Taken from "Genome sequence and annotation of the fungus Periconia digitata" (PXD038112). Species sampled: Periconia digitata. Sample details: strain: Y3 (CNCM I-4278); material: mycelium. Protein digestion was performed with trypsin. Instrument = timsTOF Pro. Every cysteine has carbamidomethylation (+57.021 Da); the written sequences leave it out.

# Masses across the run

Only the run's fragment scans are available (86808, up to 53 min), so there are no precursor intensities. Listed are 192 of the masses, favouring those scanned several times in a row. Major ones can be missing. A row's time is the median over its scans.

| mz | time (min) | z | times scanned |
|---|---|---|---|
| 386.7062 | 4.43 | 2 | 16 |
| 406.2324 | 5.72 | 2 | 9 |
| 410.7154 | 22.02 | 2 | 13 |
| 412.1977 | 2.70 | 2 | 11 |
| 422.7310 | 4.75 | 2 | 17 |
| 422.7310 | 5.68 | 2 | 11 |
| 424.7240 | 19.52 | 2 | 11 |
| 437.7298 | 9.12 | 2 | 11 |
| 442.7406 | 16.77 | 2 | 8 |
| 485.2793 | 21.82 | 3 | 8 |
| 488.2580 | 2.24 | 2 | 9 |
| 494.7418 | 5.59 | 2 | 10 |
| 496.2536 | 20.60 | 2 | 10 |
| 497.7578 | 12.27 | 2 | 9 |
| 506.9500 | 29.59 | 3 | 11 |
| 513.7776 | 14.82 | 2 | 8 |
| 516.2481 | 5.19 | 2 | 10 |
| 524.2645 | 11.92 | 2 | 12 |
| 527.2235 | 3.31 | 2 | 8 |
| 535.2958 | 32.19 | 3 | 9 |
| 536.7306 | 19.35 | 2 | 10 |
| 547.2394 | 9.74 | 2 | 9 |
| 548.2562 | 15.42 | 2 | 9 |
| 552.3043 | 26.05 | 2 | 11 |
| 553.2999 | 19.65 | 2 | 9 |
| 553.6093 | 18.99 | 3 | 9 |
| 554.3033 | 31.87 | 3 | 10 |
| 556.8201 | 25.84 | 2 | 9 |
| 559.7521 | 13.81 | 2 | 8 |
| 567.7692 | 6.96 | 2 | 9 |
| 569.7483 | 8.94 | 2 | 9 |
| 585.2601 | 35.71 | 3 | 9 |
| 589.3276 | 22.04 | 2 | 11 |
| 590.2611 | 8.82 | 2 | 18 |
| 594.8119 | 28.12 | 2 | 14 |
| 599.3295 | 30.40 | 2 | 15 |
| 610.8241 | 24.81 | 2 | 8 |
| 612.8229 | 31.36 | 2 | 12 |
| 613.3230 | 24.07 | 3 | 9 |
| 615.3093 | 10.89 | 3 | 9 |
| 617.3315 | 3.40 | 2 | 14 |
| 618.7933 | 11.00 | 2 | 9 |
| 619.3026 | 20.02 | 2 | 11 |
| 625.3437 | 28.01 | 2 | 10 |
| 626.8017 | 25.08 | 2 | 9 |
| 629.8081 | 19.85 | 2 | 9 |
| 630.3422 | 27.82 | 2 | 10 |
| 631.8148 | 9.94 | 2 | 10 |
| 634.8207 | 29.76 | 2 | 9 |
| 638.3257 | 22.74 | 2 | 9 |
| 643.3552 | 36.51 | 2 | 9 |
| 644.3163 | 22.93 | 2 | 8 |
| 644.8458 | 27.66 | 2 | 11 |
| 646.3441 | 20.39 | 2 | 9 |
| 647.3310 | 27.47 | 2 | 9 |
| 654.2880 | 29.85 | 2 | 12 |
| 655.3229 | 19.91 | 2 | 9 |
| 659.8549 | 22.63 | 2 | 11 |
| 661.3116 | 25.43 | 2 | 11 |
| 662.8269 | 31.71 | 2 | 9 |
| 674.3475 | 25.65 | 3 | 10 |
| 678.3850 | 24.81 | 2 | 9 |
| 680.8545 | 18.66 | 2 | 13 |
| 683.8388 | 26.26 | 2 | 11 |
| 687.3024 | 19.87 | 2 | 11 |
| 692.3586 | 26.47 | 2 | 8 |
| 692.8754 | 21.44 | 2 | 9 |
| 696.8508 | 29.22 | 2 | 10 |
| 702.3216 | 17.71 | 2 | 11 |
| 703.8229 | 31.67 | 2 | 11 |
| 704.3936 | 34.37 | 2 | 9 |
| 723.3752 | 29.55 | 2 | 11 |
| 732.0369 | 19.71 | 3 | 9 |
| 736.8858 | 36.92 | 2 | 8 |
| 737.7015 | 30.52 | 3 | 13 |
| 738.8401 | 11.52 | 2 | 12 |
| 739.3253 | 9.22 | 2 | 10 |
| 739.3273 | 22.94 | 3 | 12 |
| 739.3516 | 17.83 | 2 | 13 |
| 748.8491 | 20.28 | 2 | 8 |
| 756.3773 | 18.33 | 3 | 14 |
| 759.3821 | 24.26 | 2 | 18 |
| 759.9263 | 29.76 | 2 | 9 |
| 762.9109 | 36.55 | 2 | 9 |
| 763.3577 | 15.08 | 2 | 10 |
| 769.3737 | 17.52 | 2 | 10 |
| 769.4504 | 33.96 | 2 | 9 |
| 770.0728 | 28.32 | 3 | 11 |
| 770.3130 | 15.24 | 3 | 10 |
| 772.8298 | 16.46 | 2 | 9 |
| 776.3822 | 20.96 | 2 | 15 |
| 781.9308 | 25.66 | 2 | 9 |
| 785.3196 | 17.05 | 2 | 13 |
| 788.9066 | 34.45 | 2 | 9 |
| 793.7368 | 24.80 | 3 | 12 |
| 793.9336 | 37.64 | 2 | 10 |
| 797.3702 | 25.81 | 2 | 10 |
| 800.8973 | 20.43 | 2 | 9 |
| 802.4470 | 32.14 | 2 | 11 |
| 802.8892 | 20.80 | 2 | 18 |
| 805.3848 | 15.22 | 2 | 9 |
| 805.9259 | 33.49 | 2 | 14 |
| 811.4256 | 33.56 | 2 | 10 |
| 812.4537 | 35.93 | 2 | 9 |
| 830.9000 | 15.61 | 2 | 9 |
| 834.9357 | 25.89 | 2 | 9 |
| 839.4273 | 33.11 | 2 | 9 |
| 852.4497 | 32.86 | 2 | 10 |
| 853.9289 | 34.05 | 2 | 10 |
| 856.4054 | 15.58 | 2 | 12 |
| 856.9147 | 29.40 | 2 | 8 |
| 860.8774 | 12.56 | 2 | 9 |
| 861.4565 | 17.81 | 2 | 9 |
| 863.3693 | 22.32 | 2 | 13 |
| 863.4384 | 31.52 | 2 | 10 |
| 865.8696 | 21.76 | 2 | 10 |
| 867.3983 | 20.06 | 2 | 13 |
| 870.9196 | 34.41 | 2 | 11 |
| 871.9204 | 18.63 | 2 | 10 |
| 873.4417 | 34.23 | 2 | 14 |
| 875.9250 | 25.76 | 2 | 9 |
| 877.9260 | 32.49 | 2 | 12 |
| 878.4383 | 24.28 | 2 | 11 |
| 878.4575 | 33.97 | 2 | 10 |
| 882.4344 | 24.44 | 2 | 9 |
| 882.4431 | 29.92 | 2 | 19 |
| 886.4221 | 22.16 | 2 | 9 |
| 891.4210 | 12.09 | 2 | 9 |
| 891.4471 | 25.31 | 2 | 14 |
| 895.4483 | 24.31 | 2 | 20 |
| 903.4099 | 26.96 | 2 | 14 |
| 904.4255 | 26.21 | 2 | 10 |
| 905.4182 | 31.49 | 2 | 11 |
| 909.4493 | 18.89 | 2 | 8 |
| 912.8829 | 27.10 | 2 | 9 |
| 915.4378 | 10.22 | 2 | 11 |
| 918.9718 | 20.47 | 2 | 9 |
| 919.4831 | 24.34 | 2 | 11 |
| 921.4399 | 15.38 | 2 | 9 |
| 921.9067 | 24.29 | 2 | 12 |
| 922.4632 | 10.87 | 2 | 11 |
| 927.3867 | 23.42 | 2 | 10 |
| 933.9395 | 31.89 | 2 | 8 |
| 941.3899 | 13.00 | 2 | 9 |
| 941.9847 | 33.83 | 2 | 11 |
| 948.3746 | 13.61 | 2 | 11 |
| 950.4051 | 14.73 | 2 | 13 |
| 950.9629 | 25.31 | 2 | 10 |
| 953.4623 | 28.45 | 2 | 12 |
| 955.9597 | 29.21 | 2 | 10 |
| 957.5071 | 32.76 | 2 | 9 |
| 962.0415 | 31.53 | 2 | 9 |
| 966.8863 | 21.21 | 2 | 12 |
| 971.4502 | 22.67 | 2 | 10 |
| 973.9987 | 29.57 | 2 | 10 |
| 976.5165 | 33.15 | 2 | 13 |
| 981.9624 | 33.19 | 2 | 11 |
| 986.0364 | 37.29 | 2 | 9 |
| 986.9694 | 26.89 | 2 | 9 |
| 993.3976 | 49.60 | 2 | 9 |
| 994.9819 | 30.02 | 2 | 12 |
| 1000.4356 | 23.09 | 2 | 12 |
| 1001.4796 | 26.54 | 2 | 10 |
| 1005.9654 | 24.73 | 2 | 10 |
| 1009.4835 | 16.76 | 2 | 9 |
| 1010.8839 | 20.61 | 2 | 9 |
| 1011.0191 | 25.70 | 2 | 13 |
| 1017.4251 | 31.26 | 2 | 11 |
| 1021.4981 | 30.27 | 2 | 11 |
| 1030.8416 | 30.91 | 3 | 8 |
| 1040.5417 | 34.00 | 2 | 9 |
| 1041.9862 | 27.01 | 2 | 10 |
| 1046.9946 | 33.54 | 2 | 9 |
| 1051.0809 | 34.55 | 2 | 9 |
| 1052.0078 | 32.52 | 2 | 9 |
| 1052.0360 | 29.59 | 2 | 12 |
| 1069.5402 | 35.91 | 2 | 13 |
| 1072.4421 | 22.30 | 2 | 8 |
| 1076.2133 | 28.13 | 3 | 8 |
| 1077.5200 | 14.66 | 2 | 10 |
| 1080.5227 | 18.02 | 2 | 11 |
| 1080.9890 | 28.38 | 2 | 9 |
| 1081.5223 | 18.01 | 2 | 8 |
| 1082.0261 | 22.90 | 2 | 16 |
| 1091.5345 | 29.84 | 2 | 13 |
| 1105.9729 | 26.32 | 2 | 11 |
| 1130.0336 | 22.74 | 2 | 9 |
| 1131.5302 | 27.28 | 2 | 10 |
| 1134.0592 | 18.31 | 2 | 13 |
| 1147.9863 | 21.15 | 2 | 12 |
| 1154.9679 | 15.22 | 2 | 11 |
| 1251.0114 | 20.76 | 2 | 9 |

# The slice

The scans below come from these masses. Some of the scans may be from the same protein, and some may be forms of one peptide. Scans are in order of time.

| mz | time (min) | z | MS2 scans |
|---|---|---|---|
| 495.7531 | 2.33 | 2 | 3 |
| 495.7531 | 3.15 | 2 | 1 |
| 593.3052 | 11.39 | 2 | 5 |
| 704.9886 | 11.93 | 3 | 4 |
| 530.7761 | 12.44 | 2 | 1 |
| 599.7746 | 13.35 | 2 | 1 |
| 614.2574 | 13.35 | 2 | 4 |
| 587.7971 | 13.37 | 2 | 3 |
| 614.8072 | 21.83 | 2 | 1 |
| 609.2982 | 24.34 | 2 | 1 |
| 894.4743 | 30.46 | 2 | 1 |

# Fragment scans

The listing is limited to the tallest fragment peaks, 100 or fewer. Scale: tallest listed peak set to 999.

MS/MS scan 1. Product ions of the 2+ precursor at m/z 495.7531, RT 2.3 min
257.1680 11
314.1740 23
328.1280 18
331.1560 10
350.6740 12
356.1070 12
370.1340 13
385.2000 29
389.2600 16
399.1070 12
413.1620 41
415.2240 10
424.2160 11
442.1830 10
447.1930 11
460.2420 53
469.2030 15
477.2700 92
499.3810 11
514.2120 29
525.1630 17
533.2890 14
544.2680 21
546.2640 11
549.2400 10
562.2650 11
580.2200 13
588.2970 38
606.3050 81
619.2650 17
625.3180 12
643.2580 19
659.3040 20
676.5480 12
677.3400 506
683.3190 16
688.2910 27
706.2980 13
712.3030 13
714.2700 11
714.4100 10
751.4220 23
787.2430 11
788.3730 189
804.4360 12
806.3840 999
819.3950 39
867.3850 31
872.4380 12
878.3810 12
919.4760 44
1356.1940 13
Peaks accounted for: {"y4+": 477.2700, "y5+": 606.3050, "y6+": 677.3400, "y7+": 806.3840, "y8+": 919.4760, "y8++": 460.2420, "b3+": 314.1740, "y5-H2O+": 588.2970, "y7-H2O+": 788.3730}
Best match: ALEAETTQK
Reliability: 99%
Next best: none close
From: Tropomyosin (PDIGIT_LOCUS14794, A0A9W4USX4)

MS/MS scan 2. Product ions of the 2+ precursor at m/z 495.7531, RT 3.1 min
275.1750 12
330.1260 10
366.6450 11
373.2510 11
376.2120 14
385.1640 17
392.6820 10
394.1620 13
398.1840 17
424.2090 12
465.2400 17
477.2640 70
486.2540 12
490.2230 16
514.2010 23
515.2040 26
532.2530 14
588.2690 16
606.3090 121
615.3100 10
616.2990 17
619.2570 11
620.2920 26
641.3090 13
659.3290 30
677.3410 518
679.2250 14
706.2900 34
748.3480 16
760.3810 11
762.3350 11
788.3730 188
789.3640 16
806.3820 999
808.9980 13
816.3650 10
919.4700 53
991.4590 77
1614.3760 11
The same precursor as scan 1. The peaks in common include that scan's y4+, y5+, y6+, y7+ and y8+.
Peaks accounted for: {"y2+": 275.1750, "y3+": 376.2120, "y4+": 477.2640, "y5+": 606.3090, "y6+": 677.3410, "y7+": 806.3820, "y8+": 919.4700, "b6+": 615.3100, "y6-H2O+": 659.3290, "y7-H2O+": 788.3730, "y7-NH3+": 789.3640, "int. EAE": 330.1260}
Best match: ALEAETTQK
Reliability: 99%
Next best: none close
From: Tropomyosin (PDIGIT_LOCUS14794, A0A9W4USX4)

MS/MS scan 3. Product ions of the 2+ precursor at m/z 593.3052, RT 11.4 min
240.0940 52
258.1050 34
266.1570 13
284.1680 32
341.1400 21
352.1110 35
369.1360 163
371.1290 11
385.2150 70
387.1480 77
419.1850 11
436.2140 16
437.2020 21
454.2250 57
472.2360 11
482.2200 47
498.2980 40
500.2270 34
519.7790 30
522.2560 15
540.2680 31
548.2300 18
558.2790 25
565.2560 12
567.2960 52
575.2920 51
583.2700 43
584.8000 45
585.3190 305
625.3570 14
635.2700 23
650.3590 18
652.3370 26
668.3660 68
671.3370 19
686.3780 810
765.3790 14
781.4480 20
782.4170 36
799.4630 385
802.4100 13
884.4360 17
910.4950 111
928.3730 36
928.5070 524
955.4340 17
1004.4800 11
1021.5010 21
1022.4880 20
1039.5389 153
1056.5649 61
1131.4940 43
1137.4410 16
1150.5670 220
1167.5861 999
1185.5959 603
Peaks accounted for: {"y2+": 284.1680, "y3+": 385.2150, "y4+": 498.2980, "y5+": 585.3190, "y6+": 686.3780, "y7+": 799.4630, "y8+": 928.5070, "y9+": 1056.5649, "b2+": 258.1050, "b3+": 387.1480, "b4+": 500.2270, "y2-H2O+": 266.1570, "y6-H2O+": 668.3660, "y7-H2O+": 781.4480, "y8-H2O+": 910.4950, "y9-NH3+": 1039.5389, "y9-H2O++": 519.7790, "b2-H2O+": 240.0940, "b3-H2O+": 369.1360, "b4-H2O+": 482.2200, "b5-H2O+": 583.2700, "b8-H2O+": 884.4360, "b9-H2O+": 1021.5010, "b9-NH3+": 1022.4880, "a4+": 472.2360, "precursor-NH3++": 584.8000, "precursor+": 1185.5959}
Best match: EQEITSLTHK
Reliability: 99%
Next best: none close
From: Tropomyosin (PDIGIT_LOCUS14794, A0A9W4USX4)

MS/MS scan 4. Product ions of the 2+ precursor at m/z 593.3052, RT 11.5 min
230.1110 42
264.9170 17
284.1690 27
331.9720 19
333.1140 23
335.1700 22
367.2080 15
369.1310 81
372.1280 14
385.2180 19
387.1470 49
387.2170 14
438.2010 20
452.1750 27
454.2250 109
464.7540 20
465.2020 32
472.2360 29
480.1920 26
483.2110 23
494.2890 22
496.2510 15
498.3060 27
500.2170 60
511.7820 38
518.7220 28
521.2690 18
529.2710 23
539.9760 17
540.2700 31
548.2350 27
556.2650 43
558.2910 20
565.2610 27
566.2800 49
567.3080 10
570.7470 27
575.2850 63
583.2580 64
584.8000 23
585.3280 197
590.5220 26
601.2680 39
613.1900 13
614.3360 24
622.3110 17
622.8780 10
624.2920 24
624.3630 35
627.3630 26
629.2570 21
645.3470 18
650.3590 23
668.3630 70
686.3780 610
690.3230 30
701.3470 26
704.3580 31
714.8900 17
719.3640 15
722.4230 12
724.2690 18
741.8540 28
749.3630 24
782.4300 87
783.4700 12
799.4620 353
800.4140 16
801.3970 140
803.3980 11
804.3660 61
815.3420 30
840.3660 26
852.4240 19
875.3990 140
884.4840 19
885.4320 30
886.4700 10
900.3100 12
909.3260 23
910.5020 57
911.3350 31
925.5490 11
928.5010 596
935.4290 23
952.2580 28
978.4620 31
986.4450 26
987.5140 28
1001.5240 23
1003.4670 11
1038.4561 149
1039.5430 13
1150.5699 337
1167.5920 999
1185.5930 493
Same precursor as scan 3 and at about the same time. Shared peaks include that scan's b3+, y2+, y3+, y4+, y5+, y6+, y7+ and y8+.
Peaks accounted for: {"y2+": 284.1690, "y3+": 385.2180, "y4+": 498.3060, "y5+": 585.3280, "y6+": 686.3780, "y7+": 799.4620, "y8+": 928.5010, "y8++": 464.7540, "b3+": 387.1470, "b7+": 801.3970, "y3-H2O+": 367.2080, "y6-H2O+": 668.3630, "y7-NH3+": 782.4300, "y8-H2O+": 910.5020, "y9-NH3+": 1039.5430, "b4-NH3+": 483.2110, "a2+": 230.1110, "precursor+": 1185.5930, "int. QEIT": 472.2360}
Best match: EQEITSLTHK
Reliability: 99%
Next best: none close
From: Tropomyosin (PDIGIT_LOCUS14794, A0A9W4USX4)

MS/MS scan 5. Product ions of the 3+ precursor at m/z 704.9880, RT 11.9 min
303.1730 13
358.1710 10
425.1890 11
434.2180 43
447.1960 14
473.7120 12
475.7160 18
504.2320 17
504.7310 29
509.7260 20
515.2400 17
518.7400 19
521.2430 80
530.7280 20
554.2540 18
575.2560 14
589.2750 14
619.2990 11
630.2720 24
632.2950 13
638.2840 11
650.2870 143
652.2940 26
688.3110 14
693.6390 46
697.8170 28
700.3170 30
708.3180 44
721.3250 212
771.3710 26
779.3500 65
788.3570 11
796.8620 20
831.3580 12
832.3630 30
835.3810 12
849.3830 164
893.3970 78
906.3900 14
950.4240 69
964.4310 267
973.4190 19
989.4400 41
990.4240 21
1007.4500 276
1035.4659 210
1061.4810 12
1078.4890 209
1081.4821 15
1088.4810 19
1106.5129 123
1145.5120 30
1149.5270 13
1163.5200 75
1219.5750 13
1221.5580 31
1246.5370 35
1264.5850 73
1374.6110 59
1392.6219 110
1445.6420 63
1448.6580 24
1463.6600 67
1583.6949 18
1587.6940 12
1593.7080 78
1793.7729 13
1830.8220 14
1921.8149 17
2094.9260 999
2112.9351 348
Peaks accounted for: {"y2+": 303.1730, "y3+": 434.2180, "y4+": 521.2430, "y5+": 650.2870, "y6+": 721.3250, "y7+": 849.3830, "y7++": 425.1890, "y8+": 950.4240, "y8++": 475.7160, "y9+": 1007.4500, "y9++": 504.2320, "y10+": 1078.4890, "y11+": 1149.5270, "y11++": 575.2560, "b6+": 708.3180, "b7+": 779.3500, "b9+": 893.3970, "b9++": 447.1960, "b10+": 964.4310, "b11+": 1035.4659, "b12+": 1106.5129, "b13+": 1163.5200, "b14+": 1264.5850, "b15+": 1392.6219, "b16+": 1463.6600, "b17++": 796.8620, "y7-NH3+": 832.3630, "y9-H2O+": 989.4400, "y9-NH3+": 990.4240, "y10-NH3+": 1061.4810, "y17-H2O+": 1587.6940, "y19-H2O+": 1830.8220, "b10-H2O++": 473.7120, "b11-NH3++": 509.7260, "b12-H2O+": 1088.4810, "b13-H2O+": 1145.5120, "b14-H2O+": 1246.5370, "b15-H2O+": 1374.6110, "b15-NH3++": 688.3110, "b16-H2O+": 1445.6420, "b17-NH3++": 788.3570, "b18-H2O++": 831.3580, "b19-NH3+": 1793.7729, "b20-NH3+": 1921.8149, "precursor+": 2112.9351, "int. AGTQ": 358.1710}
Best match: TYKDEAAGGAAAGTQAESMQR
Reliability: 99%
Next best: none close
From: Tropomyosin (PDIGIT_LOCUS14794, A0A9W4USX4)

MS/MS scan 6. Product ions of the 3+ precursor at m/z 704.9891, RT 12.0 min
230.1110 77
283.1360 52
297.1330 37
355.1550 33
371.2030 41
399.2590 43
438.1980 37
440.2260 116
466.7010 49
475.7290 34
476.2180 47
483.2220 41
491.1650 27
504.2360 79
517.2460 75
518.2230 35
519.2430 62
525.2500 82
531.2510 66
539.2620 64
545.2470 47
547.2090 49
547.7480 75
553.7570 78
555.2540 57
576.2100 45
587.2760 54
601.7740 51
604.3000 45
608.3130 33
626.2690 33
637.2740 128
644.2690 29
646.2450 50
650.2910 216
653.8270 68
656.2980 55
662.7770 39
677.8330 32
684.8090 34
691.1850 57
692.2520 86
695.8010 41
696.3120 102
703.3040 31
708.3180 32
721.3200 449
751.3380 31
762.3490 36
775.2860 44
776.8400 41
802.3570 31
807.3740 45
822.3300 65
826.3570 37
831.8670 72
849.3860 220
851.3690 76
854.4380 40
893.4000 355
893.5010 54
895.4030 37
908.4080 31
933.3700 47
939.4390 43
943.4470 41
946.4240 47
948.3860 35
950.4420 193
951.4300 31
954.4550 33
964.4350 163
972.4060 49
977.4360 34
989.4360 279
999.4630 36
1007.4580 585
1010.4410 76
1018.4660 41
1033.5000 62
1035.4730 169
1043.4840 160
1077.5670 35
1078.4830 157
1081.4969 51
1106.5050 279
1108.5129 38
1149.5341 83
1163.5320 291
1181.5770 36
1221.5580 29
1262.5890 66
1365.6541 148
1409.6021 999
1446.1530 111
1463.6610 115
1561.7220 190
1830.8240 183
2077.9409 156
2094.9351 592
Same precursor as scan 5 and at about the same time. The peaks in common include scan 5's y5+, y6+, y7+, y8+, y9+, y9++, y10+ and y11+.
Peaks accounted for: {"y5+": 650.2910, "y6+": 721.3200, "y7+": 849.3860, "y8+": 950.4420, "y8++": 475.7290, "y9+": 1007.4580, "y9++": 504.2360, "y10+": 1078.4830, "y11+": 1149.5341, "b5+": 637.2740, "b6+": 708.3180, "b9+": 893.4000, "b10+": 964.4350, "b11+": 1035.4730, "b12+": 1106.5050, "b12++": 553.7570, "b13+": 1163.5320, "b16+": 1463.6610, "y9-H2O+": 989.4360, "y12-H2O++": 601.7740, "y19-H2O+": 1830.8240, "b9-H2O++": 438.1980, "b10-H2O+": 946.4240, "b12-NH3++": 545.2470, "b18-NH3++": 831.8670, "int. TQ": 230.1110}
Best match: TYKDEAAGGAAAGTQAESMQR
Reliability: 99%
Next best: none close
From: Tropomyosin (PDIGIT_LOCUS14794, A0A9W4USX4)

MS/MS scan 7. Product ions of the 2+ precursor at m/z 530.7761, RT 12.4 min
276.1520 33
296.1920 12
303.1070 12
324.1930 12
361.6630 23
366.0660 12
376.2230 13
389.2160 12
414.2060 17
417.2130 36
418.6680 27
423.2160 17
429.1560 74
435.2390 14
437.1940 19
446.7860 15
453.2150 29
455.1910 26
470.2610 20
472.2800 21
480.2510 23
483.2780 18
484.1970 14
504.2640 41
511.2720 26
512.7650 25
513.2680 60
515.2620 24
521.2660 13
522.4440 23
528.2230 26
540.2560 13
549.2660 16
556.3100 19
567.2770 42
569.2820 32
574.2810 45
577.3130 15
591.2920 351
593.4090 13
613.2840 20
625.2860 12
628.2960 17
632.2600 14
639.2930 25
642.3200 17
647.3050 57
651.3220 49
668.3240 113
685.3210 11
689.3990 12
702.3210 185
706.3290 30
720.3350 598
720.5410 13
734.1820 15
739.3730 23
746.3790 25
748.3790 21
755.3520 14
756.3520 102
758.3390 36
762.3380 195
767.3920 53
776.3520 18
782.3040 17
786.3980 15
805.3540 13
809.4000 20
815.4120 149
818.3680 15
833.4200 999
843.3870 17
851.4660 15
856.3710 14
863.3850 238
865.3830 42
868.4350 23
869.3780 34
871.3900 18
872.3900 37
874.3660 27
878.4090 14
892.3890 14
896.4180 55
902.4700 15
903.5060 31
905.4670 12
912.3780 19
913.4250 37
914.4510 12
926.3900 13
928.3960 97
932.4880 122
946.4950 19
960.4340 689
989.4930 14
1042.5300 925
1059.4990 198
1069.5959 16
Peaks accounted for: {"y2+": 276.1520, "y4+": 504.2640, "y5+": 591.2920, "y6+": 720.3350, "y7+": 833.4200, "y7++": 417.2130, "y8+": 932.4880, "b4+": 470.2610, "b8+": 914.4510, "y6-H2O+": 702.3210, "y7-H2O+": 815.4120, "b3-NH3+": 324.1930, "b5-NH3+": 540.2560, "b6-H2O+": 668.3240, "b7-H2O+": 767.3920, "b8-H2O+": 896.4180}
Best match: QVLESEVEK
Reliability: 99%
Next best: none close
From: Tropomyosin (PDIGIT_LOCUS14794, A0A9W4USX4)

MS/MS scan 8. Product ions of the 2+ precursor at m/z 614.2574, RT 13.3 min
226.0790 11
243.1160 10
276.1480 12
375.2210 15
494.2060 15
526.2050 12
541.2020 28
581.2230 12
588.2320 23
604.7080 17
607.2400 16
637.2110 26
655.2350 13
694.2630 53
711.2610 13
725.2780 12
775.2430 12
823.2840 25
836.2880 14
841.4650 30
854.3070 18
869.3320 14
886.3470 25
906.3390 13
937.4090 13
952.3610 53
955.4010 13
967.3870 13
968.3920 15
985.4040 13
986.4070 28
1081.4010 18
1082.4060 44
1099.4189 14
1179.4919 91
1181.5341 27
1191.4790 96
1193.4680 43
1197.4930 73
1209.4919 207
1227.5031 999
Peaks accounted for: {"y3+": 375.2210, "y7+": 886.3470, "y8+": 985.4040, "b5+": 637.2110, "b8+": 952.3610, "b9+": 1081.4010, "y8-H2O+": 967.3870, "y8-NH3+": 968.3920, "b2-NH3+": 226.0790, "precursor+": 1227.5031}
Best match: NQVLESEVEK with an iron(III) ion in place of three protons (+52.911 Da) (unlocalised)
Reliability: 40%
Next best: anything else [60%]
From: Tropomyosin (PDIGIT_LOCUS14794, A0A9W4USX4), if the peptide is right

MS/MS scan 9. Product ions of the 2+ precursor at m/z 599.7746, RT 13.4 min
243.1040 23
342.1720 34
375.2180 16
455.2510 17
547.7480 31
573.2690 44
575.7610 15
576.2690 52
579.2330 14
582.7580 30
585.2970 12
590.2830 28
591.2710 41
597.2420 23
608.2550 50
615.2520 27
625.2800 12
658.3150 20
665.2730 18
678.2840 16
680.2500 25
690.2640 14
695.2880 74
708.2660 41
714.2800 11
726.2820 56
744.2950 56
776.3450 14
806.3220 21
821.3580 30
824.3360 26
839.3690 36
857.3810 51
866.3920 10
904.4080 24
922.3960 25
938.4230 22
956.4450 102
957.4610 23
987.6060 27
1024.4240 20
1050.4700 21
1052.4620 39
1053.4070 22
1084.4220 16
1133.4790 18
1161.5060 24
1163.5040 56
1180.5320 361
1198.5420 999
Peaks accounted for: {"y3+": 375.2180, "y6+": 744.2950, "y7+": 857.3810, "y8+": 956.4450, "b2+": 243.1040, "b3+": 342.1720, "b4+": 455.2510, "b5+": 608.2550, "b6+": 695.2880, "b7+": 824.3360, "b9+": 1052.4620, "y6-H2O+": 726.2820, "y7-H2O+": 839.3690, "y8-H2O+": 938.4230, "b7-H2O+": 806.3220, "precursor-NH3++": 591.2710, "precursor+": 1198.5420}
Best match: NQVLESEVEK and an aluminium ion in place of three protons (+23.958 Da), position not fixed by the fragments
Reliability: 90%
Next best: none close
From: Tropomyosin (PDIGIT_LOCUS14794, A0A9W4USX4)

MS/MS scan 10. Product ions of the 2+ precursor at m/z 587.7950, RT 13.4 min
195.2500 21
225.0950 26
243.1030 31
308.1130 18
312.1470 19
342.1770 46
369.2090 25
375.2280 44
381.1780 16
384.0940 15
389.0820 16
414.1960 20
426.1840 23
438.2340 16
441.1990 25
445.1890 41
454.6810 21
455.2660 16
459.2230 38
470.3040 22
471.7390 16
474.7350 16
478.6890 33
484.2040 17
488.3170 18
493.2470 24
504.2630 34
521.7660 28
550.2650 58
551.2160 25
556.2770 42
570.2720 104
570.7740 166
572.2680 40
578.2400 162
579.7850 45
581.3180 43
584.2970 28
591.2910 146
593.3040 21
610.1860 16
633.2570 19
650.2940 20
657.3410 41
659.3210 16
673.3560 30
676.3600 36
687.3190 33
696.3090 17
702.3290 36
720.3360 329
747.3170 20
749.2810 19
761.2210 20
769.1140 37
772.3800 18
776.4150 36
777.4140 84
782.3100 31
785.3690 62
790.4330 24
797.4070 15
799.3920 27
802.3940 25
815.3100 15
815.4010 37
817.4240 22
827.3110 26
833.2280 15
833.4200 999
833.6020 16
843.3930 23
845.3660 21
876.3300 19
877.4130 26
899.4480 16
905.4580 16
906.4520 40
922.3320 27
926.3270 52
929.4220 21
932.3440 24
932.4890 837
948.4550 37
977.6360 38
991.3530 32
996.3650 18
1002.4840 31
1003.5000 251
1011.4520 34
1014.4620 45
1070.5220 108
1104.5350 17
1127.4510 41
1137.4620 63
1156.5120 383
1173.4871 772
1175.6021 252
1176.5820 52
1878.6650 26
Relative to scan 9, this peptide measures about 23.96 Da lighter. Shared peaks include scan 9's b2+, b3+ and y3+. Moved by the same mass: scan 9's b5+ to 584.2970, y6+ to 720.3360, y7+ to 833.4200, y8+ to 932.4890.
Peaks accounted for: {"y3+": 375.2280, "y4+": 504.2630, "y5+": 591.2910, "y6+": 720.3360, "y7+": 833.4200, "y8+": 932.4890, "b2+": 243.1030, "b3+": 342.1770, "b4+": 455.2660, "b5+": 584.2970, "b8+": 899.4480, "y6-H2O+": 702.3290, "y7-H2O+": 815.4010, "y9-H2O++": 521.7660, "b2-H2O+": 225.0950, "b4-NH3+": 438.2340, "b9-NH3+": 1011.4520, "int. ESEV": 445.1890}
Best match: NQVLESEVEK
Reliability: 99%
Next best: none close
From: Tropomyosin (PDIGIT_LOCUS14794, A0A9W4USX4)

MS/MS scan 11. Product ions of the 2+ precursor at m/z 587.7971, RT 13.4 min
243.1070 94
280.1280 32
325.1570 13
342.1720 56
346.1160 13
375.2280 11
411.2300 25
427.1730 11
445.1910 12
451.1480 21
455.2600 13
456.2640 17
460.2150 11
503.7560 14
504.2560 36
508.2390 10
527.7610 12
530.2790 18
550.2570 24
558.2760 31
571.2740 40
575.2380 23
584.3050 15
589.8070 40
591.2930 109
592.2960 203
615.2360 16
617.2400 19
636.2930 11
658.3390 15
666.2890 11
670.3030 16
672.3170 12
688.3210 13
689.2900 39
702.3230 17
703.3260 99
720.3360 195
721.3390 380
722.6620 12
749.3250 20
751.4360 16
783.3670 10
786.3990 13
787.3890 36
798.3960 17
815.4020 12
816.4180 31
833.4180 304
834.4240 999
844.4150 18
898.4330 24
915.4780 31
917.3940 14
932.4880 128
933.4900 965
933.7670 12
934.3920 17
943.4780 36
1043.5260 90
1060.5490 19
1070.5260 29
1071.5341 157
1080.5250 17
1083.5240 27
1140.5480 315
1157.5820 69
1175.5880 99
The same precursor as scan 10 and at about the same time. Shared peaks include scan 10's b4+, b5+, y3+, y4+, y5+, y6+, y7+ and y8+.
Peaks accounted for: {"y3+": 375.2280, "y4+": 504.2560, "y5+": 591.2930, "y6+": 720.3360, "y7+": 833.4180, "y8+": 932.4880, "y9+": 1060.5490, "b2+": 243.1070, "b3+": 342.1720, "b4+": 455.2600, "b5+": 584.3050, "y6-H2O+": 702.3230, "y7-H2O+": 815.4020, "y8-NH3+": 915.4780, "y9-NH3+": 1043.5260, "int. ESEV": 445.1910}
Best match: NQVLESEVEK
Reliability: 99%
Next best: none close
From: Tropomyosin (PDIGIT_LOCUS14794, A0A9W4USX4)

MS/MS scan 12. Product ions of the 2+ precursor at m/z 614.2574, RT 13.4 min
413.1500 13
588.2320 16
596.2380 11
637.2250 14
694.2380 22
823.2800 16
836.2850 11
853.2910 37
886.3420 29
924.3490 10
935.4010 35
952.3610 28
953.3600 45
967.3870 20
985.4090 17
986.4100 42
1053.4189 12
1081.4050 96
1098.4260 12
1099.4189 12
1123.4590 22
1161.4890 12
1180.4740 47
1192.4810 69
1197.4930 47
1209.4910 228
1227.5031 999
Peaks accounted for: {"y7+": 886.3420, "y8+": 985.4090, "b5+": 637.2250, "b7+": 853.2910, "b8+": 952.3610, "b9+": 1081.4050, "precursor+": 1227.5031}
Best match: NQVLESEVEK plus an iron(III) ion in place of three protons (+52.911 Da), site not determined
Reliability: 40%
Next best: anything else [60%]
From: Tropomyosin (PDIGIT_LOCUS14794, A0A9W4USX4), if the peptide is right

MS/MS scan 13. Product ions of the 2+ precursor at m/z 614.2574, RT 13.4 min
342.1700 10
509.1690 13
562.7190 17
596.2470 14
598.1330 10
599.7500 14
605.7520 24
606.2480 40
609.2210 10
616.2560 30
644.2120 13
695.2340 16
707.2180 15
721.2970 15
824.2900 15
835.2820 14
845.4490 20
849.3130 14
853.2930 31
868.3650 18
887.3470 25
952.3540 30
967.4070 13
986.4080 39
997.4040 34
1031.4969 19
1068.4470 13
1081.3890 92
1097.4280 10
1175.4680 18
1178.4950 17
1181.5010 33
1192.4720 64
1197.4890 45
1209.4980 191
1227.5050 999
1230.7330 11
Peaks accounted for: {"y5+": 644.2120, "b7+": 853.2930, "b8+": 952.3540, "b9+": 1081.3890, "y8-H2O+": 967.4070, "b7-H2O+": 835.2820, "precursor-NH3++": 605.7520, "precursor+": 1227.5050}
Best match: NQVLESEVEK with an iron(III) ion in place of three protons (+52.911 Da); the site is not settled
Reliability: 40%
Next best: anything else [60%]
From: Tropomyosin (PDIGIT_LOCUS14794, A0A9W4USX4), if the peptide is right

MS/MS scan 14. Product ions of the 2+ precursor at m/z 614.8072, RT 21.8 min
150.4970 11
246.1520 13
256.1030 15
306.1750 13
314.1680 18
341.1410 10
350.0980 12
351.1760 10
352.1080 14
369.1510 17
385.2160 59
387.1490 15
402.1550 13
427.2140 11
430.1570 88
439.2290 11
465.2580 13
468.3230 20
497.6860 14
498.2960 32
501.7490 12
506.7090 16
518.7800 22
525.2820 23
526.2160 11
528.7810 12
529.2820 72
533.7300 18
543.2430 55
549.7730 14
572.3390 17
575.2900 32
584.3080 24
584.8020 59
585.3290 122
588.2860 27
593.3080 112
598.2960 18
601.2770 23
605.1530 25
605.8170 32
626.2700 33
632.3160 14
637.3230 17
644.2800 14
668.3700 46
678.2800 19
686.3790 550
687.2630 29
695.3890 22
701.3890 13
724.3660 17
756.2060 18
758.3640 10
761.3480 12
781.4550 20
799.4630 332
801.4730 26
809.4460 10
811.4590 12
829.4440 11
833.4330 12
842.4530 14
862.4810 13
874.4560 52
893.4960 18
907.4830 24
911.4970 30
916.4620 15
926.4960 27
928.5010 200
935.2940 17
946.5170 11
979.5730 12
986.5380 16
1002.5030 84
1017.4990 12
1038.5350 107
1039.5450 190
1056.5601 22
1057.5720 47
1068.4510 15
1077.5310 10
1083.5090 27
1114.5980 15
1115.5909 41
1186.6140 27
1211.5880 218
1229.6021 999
Against scan 3, this peptide measures about 43.00 Da heavier. Shared peaks include that scan's y3+, y4+, y5+, y6+, y7+, y8+ and y9+. Moved by the same mass: scan 3's b3+ to 430.1570, b4+ to 543.2430.
Peaks accounted for: {"y3+": 385.2160, "y4+": 498.2960, "y5+": 585.3290, "y6+": 686.3790, "y7+": 799.4630, "y8+": 928.5010, "y9+": 1056.5601, "y9++": 528.7810, "b3+": 430.1570, "b4+": 543.2430, "b5+": 644.2800, "y6-H2O+": 668.3700, "y7-H2O+": 781.4550, "y9-H2O+": 1038.5350, "y9-NH3+": 1039.5450, "b4-NH3+": 526.2160, "b5-H2O+": 626.2700, "a3+": 402.1550, "int. SLTH": 439.2290}
Best match: [Carbamyl]-EQEITSLTHK
Reliability: 90%
Next best: none close
From: Tropomyosin (PDIGIT_LOCUS14794, A0A9W4USX4)

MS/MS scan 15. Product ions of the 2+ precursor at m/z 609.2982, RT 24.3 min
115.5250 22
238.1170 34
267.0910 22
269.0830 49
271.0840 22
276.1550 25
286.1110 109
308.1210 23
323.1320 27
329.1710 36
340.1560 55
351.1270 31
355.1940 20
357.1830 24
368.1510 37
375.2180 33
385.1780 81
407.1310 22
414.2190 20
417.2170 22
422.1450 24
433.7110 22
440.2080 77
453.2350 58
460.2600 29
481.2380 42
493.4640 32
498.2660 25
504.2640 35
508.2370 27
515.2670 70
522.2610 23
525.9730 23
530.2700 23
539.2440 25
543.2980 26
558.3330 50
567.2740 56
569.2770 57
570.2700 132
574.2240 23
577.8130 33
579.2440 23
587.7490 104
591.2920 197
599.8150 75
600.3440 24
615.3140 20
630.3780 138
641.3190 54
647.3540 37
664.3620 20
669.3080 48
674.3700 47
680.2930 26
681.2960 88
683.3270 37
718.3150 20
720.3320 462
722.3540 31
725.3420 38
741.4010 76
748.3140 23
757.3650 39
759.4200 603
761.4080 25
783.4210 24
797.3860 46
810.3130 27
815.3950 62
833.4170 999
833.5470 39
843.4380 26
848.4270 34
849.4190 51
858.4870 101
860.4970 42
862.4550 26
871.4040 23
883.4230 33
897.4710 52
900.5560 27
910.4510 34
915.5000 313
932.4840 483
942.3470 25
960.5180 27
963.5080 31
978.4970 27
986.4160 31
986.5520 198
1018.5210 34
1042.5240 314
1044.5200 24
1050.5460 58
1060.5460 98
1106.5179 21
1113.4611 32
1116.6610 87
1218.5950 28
Against scan 11, this peptide measures about 43.00 Da heavier. The peaks in common include scan 11's y3+, y4+, y5+, y6+, y7+, y8+ and y9+. Moved by the same mass: that scan's b2+ to 286.1110, b3+ to 385.1780, b4+ to 498.2660.
Peaks accounted for: {"y2+": 276.1550, "y3+": 375.2180, "y4+": 504.2640, "y5+": 591.2920, "y6+": 720.3320, "y7+": 833.4170, "y7++": 417.2170, "y8+": 932.4840, "y9+": 1060.5460, "b2+": 286.1110, "b3+": 385.1780, "b4+": 498.2660, "y7-H2O+": 815.3950, "y9-H2O+": 1042.5240, "y9-NH3++": 522.2610, "b2-NH3+": 269.0830, "b3-NH3+": 368.1510, "b4-NH3+": 481.2380, "a3+": 357.1830}
Best match: [Carbamyl]-NQVLESEVEK
Reliability: 85%
Next best: anything else [15%]
From: Tropomyosin (PDIGIT_LOCUS14794, A0A9W4USX4)

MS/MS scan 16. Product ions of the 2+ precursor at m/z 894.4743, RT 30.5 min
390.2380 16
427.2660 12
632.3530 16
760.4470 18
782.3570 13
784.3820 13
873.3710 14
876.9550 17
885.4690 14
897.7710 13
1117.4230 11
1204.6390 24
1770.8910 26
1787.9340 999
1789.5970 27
Peaks accounted for: {"y4+": 390.2380, "y6+": 632.3530, "y7+": 760.4470, "y11+": 1204.6390, "b7-H2O+": 782.3570, "precursor-H2O++": 885.4690, "precursor+": 1787.9340}
Best match: NQVLESEVEKLEGSVK
Reliability: 90%
Next best: none close
From: Tropomyosin (PDIGIT_LOCUS14794, A0A9W4USX4)

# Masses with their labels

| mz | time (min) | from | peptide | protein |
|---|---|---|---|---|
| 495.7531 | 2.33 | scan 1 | ALEAETTQK | Tropomyosin (A0A9W4USX4) |
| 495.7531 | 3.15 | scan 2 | ALEAETTQK | Tropomyosin (A0A9W4USX4) |
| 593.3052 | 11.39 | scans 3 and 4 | EQEITSLTHK | Tropomyosin (A0A9W4USX4) |
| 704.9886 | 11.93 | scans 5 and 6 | TYKDEAAGGAAAGTQAESMQR | Tropomyosin (A0A9W4USX4) |
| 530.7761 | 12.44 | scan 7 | QVLESEVEK | Tropomyosin (A0A9W4USX4) |
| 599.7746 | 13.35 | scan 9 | NQVLESEVEK, carrying an aluminium ion in place of three protons (+23.958 Da) at an undetermined site | Tropomyosin (A0A9W4USX4) |
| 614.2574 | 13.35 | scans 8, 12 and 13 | NQVLESEVEK, carrying an iron(III) ion in place of three protons (+52.911 Da) at an undetermined site (only a guess) | Tropomyosin (A0A9W4USX4), if the peptide is right |
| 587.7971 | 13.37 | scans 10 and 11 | NQVLESEVEK | Tropomyosin (A0A9W4USX4) |
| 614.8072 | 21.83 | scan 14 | [Carbamyl]-EQEITSLTHK | Tropomyosin (A0A9W4USX4) |
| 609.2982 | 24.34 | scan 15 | [Carbamyl]-NQVLESEVEK | Tropomyosin (A0A9W4USX4) |
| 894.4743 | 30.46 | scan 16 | NQVLESEVEKLEGSVK | Tropomyosin (A0A9W4USX4) |

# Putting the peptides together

- Scans 1, 2, 3, 4, 5, 6, 7, 9, 10, 11, 14, 15 and 16: 6 peptides of Tropomyosin (PDIGIT_LOCUS14794, A0A9W4USX4). These scans cover residues 31-86 of its 161 residues. Scans 8, 12 and 13 may belong here too.